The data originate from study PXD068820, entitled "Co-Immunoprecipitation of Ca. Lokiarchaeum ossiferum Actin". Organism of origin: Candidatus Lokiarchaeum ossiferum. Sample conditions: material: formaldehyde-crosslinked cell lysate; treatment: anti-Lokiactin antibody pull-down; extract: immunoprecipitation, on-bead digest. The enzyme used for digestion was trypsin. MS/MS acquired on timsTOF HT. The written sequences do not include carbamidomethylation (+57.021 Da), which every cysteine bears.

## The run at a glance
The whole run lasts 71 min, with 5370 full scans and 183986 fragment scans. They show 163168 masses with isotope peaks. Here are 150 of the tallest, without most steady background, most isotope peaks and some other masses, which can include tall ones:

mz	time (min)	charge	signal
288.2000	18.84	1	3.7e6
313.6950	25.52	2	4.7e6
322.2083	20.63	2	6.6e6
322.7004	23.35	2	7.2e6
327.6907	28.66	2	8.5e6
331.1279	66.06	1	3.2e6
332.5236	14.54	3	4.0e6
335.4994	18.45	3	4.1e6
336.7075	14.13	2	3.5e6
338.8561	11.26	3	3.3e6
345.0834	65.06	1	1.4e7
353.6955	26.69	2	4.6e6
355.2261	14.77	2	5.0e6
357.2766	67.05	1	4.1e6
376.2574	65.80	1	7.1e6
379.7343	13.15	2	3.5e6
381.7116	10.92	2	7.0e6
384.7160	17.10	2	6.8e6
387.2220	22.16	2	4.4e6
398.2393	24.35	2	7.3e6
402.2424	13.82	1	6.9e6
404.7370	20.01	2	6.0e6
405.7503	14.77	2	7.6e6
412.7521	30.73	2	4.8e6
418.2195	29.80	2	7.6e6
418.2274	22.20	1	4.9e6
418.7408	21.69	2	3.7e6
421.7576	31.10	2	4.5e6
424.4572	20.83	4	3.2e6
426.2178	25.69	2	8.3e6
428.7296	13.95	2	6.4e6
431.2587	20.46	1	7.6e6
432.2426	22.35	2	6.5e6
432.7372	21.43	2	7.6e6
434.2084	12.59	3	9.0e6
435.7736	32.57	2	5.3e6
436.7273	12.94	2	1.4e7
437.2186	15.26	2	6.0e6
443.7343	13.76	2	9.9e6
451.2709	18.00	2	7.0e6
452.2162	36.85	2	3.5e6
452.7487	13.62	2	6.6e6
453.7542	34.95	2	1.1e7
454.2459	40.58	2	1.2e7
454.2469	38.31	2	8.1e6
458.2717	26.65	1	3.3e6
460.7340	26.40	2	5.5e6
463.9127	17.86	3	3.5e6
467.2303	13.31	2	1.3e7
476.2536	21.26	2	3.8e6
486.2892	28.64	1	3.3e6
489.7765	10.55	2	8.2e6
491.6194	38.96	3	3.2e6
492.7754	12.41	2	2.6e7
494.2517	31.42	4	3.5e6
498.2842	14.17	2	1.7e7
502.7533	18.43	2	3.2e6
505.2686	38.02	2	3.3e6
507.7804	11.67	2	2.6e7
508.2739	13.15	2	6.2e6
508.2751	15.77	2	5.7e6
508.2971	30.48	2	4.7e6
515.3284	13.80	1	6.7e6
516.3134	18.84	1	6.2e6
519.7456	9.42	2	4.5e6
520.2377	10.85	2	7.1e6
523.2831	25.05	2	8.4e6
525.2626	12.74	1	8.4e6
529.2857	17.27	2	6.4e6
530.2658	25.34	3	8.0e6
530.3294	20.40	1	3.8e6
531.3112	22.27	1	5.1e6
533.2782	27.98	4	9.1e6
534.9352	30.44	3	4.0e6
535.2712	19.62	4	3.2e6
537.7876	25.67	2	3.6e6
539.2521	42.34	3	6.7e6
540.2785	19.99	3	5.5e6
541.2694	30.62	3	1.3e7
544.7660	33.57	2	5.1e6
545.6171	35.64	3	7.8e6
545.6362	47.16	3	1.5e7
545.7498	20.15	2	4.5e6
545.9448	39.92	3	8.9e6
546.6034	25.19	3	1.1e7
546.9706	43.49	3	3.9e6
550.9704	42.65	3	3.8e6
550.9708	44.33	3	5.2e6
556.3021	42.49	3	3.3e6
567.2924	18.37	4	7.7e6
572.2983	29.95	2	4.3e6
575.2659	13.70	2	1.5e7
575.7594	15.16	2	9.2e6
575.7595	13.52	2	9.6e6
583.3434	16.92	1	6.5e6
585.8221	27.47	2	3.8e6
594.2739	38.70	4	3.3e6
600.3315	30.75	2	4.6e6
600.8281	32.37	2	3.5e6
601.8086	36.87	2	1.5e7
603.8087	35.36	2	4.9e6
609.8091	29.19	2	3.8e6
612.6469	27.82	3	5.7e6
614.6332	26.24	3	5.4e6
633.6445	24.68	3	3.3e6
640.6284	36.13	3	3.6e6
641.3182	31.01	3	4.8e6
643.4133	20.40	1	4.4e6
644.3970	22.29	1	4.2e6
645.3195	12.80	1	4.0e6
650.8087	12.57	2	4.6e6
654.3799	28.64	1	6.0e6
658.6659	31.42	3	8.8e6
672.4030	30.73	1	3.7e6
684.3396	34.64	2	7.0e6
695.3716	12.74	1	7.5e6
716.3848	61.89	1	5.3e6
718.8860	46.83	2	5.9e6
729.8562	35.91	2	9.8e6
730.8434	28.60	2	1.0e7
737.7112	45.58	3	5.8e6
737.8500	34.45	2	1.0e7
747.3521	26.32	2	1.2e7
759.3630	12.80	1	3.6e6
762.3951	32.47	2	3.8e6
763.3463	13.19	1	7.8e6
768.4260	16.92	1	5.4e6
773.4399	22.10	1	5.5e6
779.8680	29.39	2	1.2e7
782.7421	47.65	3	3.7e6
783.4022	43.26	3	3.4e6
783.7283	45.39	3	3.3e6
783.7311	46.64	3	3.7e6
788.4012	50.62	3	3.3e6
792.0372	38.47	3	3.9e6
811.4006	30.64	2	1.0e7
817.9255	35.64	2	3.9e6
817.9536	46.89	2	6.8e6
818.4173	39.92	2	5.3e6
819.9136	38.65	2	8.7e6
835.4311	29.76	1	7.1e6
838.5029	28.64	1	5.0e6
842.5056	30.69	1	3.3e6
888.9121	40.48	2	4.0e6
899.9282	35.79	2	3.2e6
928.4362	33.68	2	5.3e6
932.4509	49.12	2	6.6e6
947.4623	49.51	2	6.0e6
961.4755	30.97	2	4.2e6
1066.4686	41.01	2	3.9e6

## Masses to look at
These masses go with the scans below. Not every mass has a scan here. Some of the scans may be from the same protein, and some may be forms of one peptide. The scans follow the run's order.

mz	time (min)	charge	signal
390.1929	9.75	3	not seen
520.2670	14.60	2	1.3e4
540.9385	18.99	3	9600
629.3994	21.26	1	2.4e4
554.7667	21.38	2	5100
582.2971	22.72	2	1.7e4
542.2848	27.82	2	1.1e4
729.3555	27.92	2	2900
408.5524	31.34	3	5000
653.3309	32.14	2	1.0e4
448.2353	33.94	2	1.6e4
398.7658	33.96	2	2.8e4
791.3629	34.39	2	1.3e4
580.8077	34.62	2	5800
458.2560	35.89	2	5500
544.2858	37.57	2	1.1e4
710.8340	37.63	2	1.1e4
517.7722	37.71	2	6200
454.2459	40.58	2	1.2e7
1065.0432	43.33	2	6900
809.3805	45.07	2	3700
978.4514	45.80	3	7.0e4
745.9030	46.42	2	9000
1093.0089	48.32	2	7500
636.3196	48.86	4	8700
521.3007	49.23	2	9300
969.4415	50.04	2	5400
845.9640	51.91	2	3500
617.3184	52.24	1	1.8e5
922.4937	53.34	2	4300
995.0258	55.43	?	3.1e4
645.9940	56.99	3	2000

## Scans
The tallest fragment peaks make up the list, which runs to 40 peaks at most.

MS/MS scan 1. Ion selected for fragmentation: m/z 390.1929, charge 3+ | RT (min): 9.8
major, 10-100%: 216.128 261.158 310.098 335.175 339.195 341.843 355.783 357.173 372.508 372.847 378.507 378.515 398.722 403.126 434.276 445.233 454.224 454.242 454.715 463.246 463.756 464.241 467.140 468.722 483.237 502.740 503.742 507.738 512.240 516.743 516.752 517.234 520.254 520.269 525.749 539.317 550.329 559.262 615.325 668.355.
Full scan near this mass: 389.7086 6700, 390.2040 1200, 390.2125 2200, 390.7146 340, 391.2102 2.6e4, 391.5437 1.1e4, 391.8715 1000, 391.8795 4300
Ion assignments:
- y2, 261.158
- y6^2, 398.722
- y7-18^2, 454.242
- b7^2, 454.715
- y7^2, 463.246
- y8^2, 520.269
Candidate: ENEELRHNK
Confidence: fairly confident

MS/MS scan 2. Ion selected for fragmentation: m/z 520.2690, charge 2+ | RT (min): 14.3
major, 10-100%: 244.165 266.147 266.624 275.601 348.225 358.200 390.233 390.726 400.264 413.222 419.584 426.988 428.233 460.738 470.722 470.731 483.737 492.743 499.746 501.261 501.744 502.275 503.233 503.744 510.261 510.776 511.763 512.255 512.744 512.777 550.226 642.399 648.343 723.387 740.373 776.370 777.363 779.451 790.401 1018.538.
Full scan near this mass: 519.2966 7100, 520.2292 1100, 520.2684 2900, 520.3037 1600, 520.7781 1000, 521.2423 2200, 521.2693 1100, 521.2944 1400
Ion assignments:
- y6^2, 390.233
- y3, 400.264
- precursor-17^2, 511.763
- y5, 642.399
- y6, 779.451
Candidate: EMHEIPRK
Confidence: doubtful

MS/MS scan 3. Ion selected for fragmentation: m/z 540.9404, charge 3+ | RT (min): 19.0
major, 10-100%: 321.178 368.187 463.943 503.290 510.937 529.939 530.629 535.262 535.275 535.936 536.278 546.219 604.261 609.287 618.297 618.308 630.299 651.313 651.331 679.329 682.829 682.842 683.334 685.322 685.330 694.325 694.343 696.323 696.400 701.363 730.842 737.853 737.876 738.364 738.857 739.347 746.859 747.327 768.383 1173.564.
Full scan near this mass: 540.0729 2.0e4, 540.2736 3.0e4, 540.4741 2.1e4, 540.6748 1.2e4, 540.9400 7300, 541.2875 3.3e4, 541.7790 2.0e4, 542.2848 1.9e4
Ion assignments:
- y3, 321.178
- y6^2, 368.187
- precursor-17^3, 535.262
- y10^2, 618.308
- y11^2, 682.829
- y11^2 M+1, 683.334
- b11-18^2, 685.330
- b11^2, 694.343
- b12^2, 737.853
- y12^2, 746.859
Candidate: KQECINIREESSK
Confidence: fairly confident

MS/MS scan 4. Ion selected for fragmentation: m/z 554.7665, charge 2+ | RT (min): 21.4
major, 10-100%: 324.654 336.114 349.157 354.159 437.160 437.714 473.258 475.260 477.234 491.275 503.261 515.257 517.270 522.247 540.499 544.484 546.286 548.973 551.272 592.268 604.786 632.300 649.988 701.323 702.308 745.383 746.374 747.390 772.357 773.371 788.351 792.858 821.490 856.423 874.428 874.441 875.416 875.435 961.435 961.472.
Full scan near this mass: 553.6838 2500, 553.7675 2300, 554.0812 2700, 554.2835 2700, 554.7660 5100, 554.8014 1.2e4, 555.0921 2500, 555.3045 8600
Ion assignments:
- y7^2, 437.714
- b4, 477.234
- y4, 503.261
- y5, 632.300
- y6, 745.383
- y7-18, 856.423
- y7, 874.428
- y8, 961.472
Candidate: FSELEQNNK
Confidence: confident

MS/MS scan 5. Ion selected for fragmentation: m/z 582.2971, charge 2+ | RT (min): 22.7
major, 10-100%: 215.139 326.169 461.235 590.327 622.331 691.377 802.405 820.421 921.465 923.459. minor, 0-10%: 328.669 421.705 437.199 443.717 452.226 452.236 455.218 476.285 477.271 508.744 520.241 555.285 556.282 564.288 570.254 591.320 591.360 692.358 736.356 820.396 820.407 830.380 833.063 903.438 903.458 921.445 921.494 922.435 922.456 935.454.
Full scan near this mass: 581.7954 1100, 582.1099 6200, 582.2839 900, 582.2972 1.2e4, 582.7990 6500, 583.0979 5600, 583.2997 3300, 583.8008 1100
Ion assignments:
- a2, 215.139
- b3-18, 326.169
- y8-18^2, 452.226
- b4-18, 455.218
- y8^2, 461.235
- y4, 476.285
- y5, 590.327
- y6, 691.377
- y7-18, 802.405
- y7, 820.421
- y8-18, 903.458
- y8, 921.465
Candidate: EITETNSTLR
Confidence: confident

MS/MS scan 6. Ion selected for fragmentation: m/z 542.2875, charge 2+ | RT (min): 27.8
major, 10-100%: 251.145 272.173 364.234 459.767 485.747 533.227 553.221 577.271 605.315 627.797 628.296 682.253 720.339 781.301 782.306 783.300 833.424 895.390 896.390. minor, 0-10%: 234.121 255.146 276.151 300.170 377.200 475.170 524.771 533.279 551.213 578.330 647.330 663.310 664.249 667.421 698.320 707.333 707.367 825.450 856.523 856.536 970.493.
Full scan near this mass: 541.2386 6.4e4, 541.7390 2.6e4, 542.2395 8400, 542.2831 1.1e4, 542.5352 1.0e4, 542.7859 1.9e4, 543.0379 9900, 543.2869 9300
Ion assignments:
- b2, 251.145
- y2, 276.151
- b3, 364.234
- y3, 377.200
- y8^2, 485.747
- precursor-18^2, 533.279
- b5, 578.330
- y5, 605.315
- b6, 707.367
- y6, 720.339
- y7, 833.424
- y8, 970.493
Candidate: LHLDVETEK
Confidence: confident

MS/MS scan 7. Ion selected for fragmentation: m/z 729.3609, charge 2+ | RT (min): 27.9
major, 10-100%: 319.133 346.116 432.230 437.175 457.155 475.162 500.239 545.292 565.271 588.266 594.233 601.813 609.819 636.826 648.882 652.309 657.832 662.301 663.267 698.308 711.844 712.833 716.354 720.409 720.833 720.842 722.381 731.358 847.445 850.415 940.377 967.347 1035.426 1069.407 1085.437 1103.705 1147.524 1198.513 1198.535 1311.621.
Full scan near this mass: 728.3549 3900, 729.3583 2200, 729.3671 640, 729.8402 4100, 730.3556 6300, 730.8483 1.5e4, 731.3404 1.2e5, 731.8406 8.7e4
Ion assignments:
- y9^2, 545.292
- y10^2, 609.819
- b6, 698.308
- precursor-17^2, 720.842
- y7, 847.445
- b9, 1085.437
- b10, 1198.513
- b11, 1311.621
Candidate: (pyro)-QQENKSEEEILK
Confidence: leaning

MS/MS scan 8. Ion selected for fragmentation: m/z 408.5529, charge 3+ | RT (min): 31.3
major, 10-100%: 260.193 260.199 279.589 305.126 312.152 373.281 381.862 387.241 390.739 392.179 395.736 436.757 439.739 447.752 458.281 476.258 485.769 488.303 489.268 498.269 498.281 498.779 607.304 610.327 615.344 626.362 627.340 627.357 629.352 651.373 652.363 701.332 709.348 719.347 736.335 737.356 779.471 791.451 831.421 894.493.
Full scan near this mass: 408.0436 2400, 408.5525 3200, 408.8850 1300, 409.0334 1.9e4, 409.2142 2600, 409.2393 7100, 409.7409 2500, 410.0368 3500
Ion assignments:
- y2, 260.199
- b3-18, 312.152
- y3, 373.281
- y7^2, 447.752
- y4, 488.303
- y8-18^2, 489.268
- y8^2, 498.269
- y5, 651.373
- y6, 779.471
- y7, 894.493
Candidate: EVTDKYDLIK
Confidence: confident

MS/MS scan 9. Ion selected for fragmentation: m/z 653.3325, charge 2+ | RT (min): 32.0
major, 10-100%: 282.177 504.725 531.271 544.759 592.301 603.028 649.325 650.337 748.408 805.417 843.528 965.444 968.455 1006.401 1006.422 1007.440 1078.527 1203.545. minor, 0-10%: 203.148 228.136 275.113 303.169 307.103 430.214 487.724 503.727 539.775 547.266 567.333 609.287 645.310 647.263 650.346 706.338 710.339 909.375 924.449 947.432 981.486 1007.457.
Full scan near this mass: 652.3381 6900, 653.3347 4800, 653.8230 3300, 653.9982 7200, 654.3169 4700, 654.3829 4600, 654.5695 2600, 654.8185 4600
Ion assignments:
- b2, 228.136
- int. ICGV, 430.214
- y11^2, 539.775
- y6, 592.301
- y7, 649.325
- y8, 748.408
- y9, 805.417
- y10-18, 947.432
- y10, 965.444
- y11, 1078.527
Candidate: INICGVGTTGSAR
Confidence: confident

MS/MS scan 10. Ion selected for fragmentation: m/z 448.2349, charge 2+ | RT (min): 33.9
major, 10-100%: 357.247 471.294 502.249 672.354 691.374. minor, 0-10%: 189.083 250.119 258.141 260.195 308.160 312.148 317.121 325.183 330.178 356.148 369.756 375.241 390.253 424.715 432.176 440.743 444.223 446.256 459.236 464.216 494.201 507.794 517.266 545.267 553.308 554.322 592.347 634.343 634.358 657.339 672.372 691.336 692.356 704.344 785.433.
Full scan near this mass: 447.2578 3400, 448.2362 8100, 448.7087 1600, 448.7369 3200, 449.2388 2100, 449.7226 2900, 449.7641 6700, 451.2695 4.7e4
Ion assignments:
- y2, 260.195
- int. NPI, 325.183
- y3, 357.247
- y4, 471.294
- y5, 634.358
- y6, 691.374
Candidate: GFGYNPIK
Confidence: confident

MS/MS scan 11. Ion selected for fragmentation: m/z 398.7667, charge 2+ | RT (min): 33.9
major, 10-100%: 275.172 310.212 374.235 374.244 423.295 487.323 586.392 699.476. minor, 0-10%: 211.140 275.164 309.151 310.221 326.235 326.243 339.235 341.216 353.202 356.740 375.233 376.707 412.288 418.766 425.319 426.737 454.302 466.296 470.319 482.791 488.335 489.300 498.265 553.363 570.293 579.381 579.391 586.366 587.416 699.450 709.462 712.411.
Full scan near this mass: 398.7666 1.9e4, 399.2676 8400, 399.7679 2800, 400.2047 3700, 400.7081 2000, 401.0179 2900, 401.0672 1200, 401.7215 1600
Ion assignments:
- b2, 211.140
- y3, 275.172
- b3, 310.212
- int. LVI, 326.243
- int. IVGA, 341.216
- y4, 374.244
- b4, 423.295
- y5, 487.323
- b6, 579.391
- y6, 586.392
- y7, 699.476
Candidate: PLVIVGAK
Confidence: confident

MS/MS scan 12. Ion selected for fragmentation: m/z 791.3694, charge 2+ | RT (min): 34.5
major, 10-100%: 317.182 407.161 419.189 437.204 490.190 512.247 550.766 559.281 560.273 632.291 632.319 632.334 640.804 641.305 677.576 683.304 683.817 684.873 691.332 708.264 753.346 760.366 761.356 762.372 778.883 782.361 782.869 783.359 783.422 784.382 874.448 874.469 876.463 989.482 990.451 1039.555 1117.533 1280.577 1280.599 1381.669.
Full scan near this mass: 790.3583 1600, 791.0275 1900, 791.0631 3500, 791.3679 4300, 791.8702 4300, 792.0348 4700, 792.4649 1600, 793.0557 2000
Ion assignments:
- y9-17^2, 550.766
- y9^2, 559.281
- y10-17^2, 632.291
- y5, 632.319
- y10^2, 640.804
- y11^2, 691.332
- y6, 761.356
- precursor-18^2, 782.361
- precursor-17^2, 782.869
- y7, 874.448
- y8, 989.482
- y9, 1117.533
- y10, 1280.599
- y11, 1381.669
Candidate: AETYQDLEEENLK
Confidence: confident

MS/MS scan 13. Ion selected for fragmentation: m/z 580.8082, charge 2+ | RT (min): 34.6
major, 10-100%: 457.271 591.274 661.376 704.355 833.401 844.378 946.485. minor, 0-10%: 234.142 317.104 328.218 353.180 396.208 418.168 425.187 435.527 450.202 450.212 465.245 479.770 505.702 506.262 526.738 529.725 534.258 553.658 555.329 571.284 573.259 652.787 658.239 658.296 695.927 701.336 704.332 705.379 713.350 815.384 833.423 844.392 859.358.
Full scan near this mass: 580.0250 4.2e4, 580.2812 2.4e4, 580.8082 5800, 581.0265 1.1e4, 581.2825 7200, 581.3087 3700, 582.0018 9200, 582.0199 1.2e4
Ion assignments:
- y2, 234.142
- b3, 328.218
- b4, 457.271
- y5, 534.258
- y6-18, 573.259
- y6, 591.274
- y7, 704.355
- y8-18, 815.384
- y8, 833.401
- y9, 946.485
Candidate: TILEIGGQDSK
Confidence: confident

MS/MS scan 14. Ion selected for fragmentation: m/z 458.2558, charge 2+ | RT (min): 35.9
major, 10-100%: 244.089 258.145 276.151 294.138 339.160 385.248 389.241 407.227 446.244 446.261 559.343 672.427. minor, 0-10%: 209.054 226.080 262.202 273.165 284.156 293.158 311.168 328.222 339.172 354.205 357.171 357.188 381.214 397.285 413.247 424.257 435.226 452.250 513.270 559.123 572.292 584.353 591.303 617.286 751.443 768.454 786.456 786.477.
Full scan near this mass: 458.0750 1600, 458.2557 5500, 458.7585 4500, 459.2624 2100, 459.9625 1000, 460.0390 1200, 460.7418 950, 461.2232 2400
Ion assignments:
- b2-18, 226.080
- b2, 244.089
- y2-18, 258.145
- y2, 276.151
- b3-18, 339.172
- b3, 357.171
- y3, 389.241
- y4, 446.261
- b4-18, 452.250
- y5, 559.343
- y6, 672.427
- y7-18, 768.454
- y7, 786.477
Candidate: ENLLGIEK
Confidence: confident

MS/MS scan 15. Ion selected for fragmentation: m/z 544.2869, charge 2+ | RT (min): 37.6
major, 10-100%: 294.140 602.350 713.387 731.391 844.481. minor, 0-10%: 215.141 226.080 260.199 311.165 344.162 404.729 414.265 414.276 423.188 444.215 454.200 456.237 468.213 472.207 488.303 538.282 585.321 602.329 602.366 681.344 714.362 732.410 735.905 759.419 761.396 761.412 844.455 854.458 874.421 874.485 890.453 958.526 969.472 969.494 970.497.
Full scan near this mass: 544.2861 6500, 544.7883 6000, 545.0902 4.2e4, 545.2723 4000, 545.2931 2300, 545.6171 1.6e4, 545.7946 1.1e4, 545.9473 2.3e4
Ion assignments:
- b2-18, 226.080
- y2, 260.199
- b4-18, 468.213
- int. IEND, 472.207
- y4, 488.303
- y5-17, 585.321
- y5, 602.350
- y6-18, 713.387
- y6-17, 714.362
- y6, 731.391
- y7, 844.481
- y8, 958.526
Candidate: ENIENDLLK
Confidence: confident

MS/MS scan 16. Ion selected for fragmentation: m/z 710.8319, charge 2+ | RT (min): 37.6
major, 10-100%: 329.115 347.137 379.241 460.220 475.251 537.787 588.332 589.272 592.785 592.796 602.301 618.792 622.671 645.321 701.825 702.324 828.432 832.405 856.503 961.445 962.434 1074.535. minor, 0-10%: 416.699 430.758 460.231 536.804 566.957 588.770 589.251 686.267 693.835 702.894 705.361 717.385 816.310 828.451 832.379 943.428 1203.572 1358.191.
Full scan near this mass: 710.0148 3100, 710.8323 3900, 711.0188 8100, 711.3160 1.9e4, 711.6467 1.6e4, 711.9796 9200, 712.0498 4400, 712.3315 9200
Ion assignments:
- b3, 347.137
- y7^2, 416.699
- b4, 460.220
- y4, 475.251
- y5, 588.332
- b5, 589.272
- y10-18^2, 592.796
- y11^2, 645.321
- precursor-18^2, 701.825
- precursor-17^2, 702.324
- y6, 717.385
- b7-17, 816.310
- y7, 832.405
- y8-18, 943.428
- y8, 961.445
- y9, 1074.535
Candidate: MSQLEDELEQAK
Confidence: confident

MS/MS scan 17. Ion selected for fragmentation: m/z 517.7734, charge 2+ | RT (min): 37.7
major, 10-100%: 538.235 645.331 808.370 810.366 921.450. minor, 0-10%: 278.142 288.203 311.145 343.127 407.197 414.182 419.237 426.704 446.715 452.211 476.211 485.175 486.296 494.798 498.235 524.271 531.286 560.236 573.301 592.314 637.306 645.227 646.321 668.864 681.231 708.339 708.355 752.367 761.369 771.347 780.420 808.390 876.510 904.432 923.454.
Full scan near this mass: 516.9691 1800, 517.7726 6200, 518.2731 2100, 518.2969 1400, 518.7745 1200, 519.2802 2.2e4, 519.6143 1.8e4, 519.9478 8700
Ion assignments:
- y3, 407.197
- y4, 538.235
- y5, 637.306
- y7, 808.370
- y8-17, 904.432
- y8, 921.450
Candidate: IIGNVMEMK
Confidence: confident

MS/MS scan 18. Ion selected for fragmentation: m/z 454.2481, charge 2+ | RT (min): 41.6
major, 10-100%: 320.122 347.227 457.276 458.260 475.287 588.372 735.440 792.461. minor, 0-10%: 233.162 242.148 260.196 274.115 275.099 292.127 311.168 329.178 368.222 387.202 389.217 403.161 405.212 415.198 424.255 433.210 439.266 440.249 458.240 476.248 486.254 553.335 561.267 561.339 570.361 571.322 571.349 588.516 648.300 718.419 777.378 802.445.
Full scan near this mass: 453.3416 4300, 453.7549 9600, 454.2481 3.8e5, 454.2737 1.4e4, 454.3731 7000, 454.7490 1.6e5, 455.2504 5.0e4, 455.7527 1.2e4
Ion assignments: no ion series assigned
Candidate: no reliable match

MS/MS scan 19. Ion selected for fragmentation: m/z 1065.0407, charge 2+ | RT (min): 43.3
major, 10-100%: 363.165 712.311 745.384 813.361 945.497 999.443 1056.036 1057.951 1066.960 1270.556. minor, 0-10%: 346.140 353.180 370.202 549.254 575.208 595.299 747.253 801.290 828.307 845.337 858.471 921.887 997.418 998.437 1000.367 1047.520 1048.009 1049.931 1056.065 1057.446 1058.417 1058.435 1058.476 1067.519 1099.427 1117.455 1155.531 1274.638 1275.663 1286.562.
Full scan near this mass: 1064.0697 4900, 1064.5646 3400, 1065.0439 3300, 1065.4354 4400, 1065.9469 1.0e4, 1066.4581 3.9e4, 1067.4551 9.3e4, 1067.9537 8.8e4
Ion assignments:
- b3-17, 353.180
- b3, 370.202
- b5-17, 595.299
- y6, 745.384
- y7, 858.471
- y8, 945.497
- precursor-18^2, 1056.036
- y11, 1274.638
Candidate: QQILENESELSINQNELK
Confidence: fairly confident

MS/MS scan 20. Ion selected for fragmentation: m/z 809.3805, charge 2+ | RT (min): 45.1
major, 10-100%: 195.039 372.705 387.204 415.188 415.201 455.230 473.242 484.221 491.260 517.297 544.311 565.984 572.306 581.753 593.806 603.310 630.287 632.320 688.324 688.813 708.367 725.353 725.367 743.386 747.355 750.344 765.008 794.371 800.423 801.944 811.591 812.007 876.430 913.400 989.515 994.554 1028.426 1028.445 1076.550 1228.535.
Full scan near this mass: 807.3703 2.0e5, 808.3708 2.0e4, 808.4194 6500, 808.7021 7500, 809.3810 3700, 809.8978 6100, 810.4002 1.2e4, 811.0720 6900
Ion assignments:
- b4-18, 473.242
- b5-18, 572.306
- y12^2, 688.324
- y7, 750.344
- y8, 913.400
- y9, 1028.426
- y11, 1228.535
Candidate: EIFTVDYSMDAAQK
Confidence: fairly confident

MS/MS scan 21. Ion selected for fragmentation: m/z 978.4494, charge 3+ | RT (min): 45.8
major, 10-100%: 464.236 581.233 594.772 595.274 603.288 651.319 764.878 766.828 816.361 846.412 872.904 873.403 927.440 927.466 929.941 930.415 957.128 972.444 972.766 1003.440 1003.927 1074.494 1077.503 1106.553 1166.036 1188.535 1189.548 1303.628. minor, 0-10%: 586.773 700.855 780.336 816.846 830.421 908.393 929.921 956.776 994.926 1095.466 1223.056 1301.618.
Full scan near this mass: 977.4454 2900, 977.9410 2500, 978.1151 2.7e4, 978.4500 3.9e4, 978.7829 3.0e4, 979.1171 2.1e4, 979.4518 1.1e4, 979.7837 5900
Ion assignments: no ion series assigned
Candidate: unidentified

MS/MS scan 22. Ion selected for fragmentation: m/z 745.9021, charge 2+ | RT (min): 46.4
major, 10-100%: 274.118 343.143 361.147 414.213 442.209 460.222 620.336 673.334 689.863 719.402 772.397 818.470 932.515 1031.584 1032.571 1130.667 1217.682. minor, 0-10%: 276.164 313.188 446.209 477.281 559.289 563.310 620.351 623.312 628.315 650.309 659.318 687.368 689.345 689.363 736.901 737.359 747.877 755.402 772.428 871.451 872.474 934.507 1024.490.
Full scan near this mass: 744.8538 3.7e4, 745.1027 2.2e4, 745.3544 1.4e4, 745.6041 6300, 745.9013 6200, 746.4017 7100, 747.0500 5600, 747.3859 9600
Ion assignments:
- b2, 274.118
- y2, 276.164
- int. VVN, 313.188
- b3-18, 343.143
- b3, 361.147
- b4-18, 442.209
- int. CSVV, 446.209
- b4, 460.222
- b5, 559.289
- y5, 563.310
- y6, 620.336
- b6, 673.334
- y13^2, 689.363
- y13^2 M+1, 689.863
- y7, 719.402
- precursor-18^2, 736.901
- b7, 772.397
- y8, 818.470
- y9, 932.515
- y10, 1031.584
- y11, 1130.667
- y12, 1217.682
Candidate: ICSVVNVVGSSLTR
Confidence: confident

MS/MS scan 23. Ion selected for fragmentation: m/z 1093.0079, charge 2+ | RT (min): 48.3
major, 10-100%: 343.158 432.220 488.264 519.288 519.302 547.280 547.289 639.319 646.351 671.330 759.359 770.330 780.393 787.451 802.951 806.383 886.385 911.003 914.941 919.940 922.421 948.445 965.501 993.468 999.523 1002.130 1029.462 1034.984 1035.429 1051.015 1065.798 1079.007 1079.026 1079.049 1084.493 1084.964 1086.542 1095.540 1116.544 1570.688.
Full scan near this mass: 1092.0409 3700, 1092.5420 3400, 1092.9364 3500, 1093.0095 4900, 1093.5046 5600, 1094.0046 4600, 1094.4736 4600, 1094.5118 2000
Ion assignments:
- b6, 547.289
- b7, 646.351
- y13^2, 770.330
- b8, 806.383
- precursor-17^2, 1084.493
Candidate: GAYGVVVCDADNPEYMVVAR
Confidence: tentative

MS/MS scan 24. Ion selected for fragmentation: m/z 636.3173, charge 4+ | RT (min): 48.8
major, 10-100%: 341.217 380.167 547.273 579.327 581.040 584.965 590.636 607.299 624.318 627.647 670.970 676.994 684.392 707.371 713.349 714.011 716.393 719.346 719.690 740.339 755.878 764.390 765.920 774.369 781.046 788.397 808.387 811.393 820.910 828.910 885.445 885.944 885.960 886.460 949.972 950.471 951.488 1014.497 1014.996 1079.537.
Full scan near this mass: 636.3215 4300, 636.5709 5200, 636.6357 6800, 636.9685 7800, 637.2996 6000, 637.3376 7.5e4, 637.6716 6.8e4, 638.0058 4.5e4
Ion assignments:
- int. ILN, 341.217
- int. NQH, 380.167
- y4, 579.327
- y14^3, 590.636
- y11^2, 707.371
- y17^3, 719.346
- y12-17^2, 755.878
- y12^2, 764.390
- y6, 808.387
- b14^2, 811.393
- y13^2, 828.910
- y14^2, 885.445
- y14^2 M+1, 885.944
- b8, 886.460
- y15^2, 949.972
- y15^2 M+1, 950.471
- y16^2, 1014.497
Candidate: VSSLQEELENNQHILNDFREK
Confidence: confident

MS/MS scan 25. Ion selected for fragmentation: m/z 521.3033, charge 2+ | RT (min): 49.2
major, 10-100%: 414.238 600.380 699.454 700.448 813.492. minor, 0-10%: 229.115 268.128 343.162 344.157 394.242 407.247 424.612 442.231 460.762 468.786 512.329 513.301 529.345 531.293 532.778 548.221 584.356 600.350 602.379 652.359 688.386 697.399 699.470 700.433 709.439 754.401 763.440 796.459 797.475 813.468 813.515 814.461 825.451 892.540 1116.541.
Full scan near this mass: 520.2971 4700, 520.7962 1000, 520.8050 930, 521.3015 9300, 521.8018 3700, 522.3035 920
Ion assignments:
- b2, 229.115
- b3, 343.162
- y7^2, 407.247
- b4, 442.231
- y4-17, 512.329
- y4, 529.345
- y5, 600.380
- y6, 699.454
- b7, 754.401
- y7-17, 796.459
- y7, 813.492
Candidate: DINVAQLIR
Confidence: confident

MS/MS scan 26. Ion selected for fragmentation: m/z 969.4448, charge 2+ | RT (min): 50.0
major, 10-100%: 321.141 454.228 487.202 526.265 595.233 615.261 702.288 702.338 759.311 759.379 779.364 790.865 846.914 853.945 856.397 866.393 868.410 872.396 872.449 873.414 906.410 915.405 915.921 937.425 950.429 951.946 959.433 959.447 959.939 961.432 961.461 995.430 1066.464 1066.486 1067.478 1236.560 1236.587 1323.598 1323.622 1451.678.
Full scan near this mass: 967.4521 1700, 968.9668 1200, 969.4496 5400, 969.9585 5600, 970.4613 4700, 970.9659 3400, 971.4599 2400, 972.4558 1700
Ion assignments:
- b4, 487.202
- y5, 595.233
- b5, 615.261
- b6, 702.288
- b7, 759.311
- y7, 779.364
- y15^2, 790.865
- y8, 866.393
- b8, 872.396
- y9, 995.430
- y10, 1066.464
- y12, 1236.587
- y13, 1323.598
- y14, 1451.678
Candidate: DLEEQSGIAESLADDMSK
Confidence: confident

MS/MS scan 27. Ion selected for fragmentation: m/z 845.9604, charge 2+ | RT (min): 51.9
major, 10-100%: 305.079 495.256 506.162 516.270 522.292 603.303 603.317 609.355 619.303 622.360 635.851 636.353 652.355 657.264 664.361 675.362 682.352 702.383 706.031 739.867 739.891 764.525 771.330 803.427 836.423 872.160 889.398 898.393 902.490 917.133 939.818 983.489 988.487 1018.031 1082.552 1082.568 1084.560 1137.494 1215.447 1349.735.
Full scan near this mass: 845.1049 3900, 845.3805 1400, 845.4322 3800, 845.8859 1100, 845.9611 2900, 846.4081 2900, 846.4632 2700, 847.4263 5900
Ion assignments:
- y4, 495.256
- b6, 609.355
- y13^2, 675.362
- y14^2, 739.891
- y8, 836.423
- y9, 983.489
- y10, 1082.568
- y13, 1349.735
Candidate: VIEGPIVFQGGVSFNK
Confidence: fairly confident

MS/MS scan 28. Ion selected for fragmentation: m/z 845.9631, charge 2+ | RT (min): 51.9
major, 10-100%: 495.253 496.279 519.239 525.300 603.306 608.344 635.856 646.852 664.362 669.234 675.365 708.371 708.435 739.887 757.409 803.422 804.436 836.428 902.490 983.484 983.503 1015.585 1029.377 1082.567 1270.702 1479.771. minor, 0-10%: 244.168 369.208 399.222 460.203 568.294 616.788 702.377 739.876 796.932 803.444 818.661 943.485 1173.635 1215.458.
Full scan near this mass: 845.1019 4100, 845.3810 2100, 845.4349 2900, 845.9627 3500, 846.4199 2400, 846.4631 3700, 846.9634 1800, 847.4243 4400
Same precursor as scan 27 and at about the same time. Shared peaks include scan 27's y4, y8, y9, y10, y13^2 and y14^2.
Ion assignments:
- b4, 399.222
- y4, 495.253
- b5, 496.279
- y12^2, 646.852
- y13^2, 675.365
- y7, 708.371
- b7, 708.435
- y14^2, 739.887
- y8, 836.428
- y9, 983.503
- y10, 1082.567
Candidate: VIEGPIVFQGGVSFNK
Confidence: confident

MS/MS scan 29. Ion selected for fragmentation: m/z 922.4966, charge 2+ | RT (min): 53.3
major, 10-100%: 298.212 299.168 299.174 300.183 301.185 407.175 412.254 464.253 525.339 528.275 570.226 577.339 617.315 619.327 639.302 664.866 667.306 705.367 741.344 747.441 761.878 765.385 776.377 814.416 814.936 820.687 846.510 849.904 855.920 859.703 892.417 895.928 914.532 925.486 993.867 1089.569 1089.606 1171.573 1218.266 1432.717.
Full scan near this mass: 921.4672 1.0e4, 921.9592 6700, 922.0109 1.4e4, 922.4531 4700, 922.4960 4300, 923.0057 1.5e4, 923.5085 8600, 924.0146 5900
Ion assignments:
- int. AII, 298.212
- b3, 299.174
- y3, 301.185
- b4, 412.254
- y4, 464.253
- b5, 525.339
- y5, 577.339
- y7, 747.441
- y8, 846.510
- y10, 1089.606
- y13, 1432.717
Candidate: NAIILDDNEVAVLYPGK
Confidence: confident

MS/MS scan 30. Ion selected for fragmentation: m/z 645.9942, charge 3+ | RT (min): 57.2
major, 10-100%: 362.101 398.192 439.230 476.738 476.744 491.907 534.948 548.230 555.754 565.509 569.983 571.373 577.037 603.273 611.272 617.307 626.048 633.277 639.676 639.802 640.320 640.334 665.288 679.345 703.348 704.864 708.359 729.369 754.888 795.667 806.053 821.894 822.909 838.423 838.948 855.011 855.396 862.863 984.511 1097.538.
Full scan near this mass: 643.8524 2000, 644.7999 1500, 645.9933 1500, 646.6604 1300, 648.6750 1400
Ion assignments:
- int. TSIH, 439.230
- y8^2, 476.744
- precursor-17^3, 640.320
- b12^2, 679.345
- y6, 708.359
- y15^2, 838.423
- b9, 984.511
Candidate: FITSIHDLGPFEADFVK
Confidence: fairly confident

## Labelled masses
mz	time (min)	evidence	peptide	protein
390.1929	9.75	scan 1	ENEELRHNK	Chromosome partition protein Smc (A0ABY6HS80)
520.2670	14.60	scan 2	EMHEIPRK (only a guess)	glutamine--fructose-6-phosphate transaminase (isomerizing) (A0ABY6HSU1), if the peptide is right
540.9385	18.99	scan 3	KQECINIREESSK	Chromosome partition protein Smc (A0ABY6HS80)
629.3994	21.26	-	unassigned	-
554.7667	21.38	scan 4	FSELEQNNK	Chromosome partition protein Smc (A0ABY6HS80)
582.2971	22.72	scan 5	EITETNSTLR	Chromosome partition protein Smc (A0ABY6HS80)
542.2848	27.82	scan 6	LHLDVETEK	Chromosome partition protein Smc (A0ABY6HS80)
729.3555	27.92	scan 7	(pyro)-QQENKSEEEILK (uncertain)	Chromosome partition protein Smc (A0ABY6HS80), if the peptide is right
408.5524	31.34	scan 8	EVTDKYDLIK	Chromosome partition protein Smc (A0ABY6HS80)
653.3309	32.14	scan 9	INICGVGTTGSAR	ATPase BadF/BadG/BcrA/BcrD type domain-containing protein (A0ABY6HSX5)
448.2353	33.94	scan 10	GFGYNPIK	Methionine aminopeptidase (A0ABY6I018)
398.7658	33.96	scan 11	PLVIVGAK	Methionine aminopeptidase (A0ABY6I018)
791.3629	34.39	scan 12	AETYQDLEEENLK	Chromosome partition protein Smc (A0ABY6HS80)
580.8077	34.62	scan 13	TILEIGGQDSK	ATPase BadF/BadG/BcrA/BcrD type domain-containing protein (A0ABY6HSX5)
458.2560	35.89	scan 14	ENLLGIEK	Chromosome partition protein Smc (A0ABY6HS80)
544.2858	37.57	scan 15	ENIENDLLK	Chromosome partition protein Smc (A0ABY6HS80)
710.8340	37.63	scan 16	MSQLEDELEQAK	Chromosome partition protein Smc (A0ABY6HS80)
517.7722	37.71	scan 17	IIGNVMEMK	glutamine--fructose-6-phosphate transaminase (isomerizing) (A0ABY6HSU1)
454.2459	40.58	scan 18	unassigned	-
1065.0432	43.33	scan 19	QQILENESELSINQNELK	Chromosome partition protein Smc (A0ABY6HS80)
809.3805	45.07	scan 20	EIFTVDYSMDAAQK	glutamine--fructose-6-phosphate transaminase (isomerizing) (A0ABY6HSU1)
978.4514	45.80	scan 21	unassigned	-
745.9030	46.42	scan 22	ICSVVNVVGSSLTR	glutamine--fructose-6-phosphate transaminase (isomerizing) (A0ABY6HSU1)
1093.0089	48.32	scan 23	GAYGVVVCDADNPEYMVVAR (uncertain)	glutamine--fructose-6-phosphate transaminase (isomerizing) (A0ABY6HSU1), if the peptide is right
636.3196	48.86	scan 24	VSSLQEELENNQHILNDFREK	Chromosome partition protein Smc (A0ABY6HS80)
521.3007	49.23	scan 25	DINVAQLIR	glutamine--fructose-6-phosphate transaminase (isomerizing) (A0ABY6HSU1)
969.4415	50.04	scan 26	DLEEQSGIAESLADDMSK	Chromosome partition protein Smc (A0ABY6HS80)
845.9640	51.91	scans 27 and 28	VIEGPIVFQGGVSFNK	ATPase BadF/BadG/BcrA/BcrD type domain-containing protein (A0ABY6HSX5)
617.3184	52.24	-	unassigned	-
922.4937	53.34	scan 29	NAIILDDNEVAVLYPGK	glutamine--fructose-6-phosphate transaminase (isomerizing) (A0ABY6HSU1)
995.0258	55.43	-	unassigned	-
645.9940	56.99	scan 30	FITSIHDLGPFEADFVK	D-inositol-3-phosphate glycosyltransferase (A0ABY6HWR9)

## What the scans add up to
- Scans 1, 3, 4, 5, 6, 8, 12, 14, 15, 16, 19, 24 and 26: 13 peptides of Chromosome partition protein Smc (NEF87_001709, A0ABY6HS80). These scans cover residues 102-138, 144-177, 215-231, 249-261, 338-346, 463-471, 511-520, 555-566 and 581-598 of its 634 residues. Scan 7 may belong here too.
- Scans 9, 13, 27 and 28: 3 peptides of ATPase BadF/BadG/BcrA/BcrD type domain-containing protein (NEF87_002901, A0ABY6HSX5). These scans cover residues 89-101, 133-143 and 242-257 of its 367 residues.
- Scans 10 and 11: 2 peptides of Methionine aminopeptidase (NEF87_004454, A0ABY6I018). These scans cover residues 63-70 and 184-191 of its 337 residues.
- Scans 17, 20, 22, 25 and 29: 5 peptides of glutamine--fructose-6-phosphate transaminase (isomerizing) (NEF87_001824, A0ABY6HSU1). These scans cover residues 13-21, 208-224, 239-252, 373-386 and 533-541 of its 616 residues. Scans 2 and 23 may belong here too.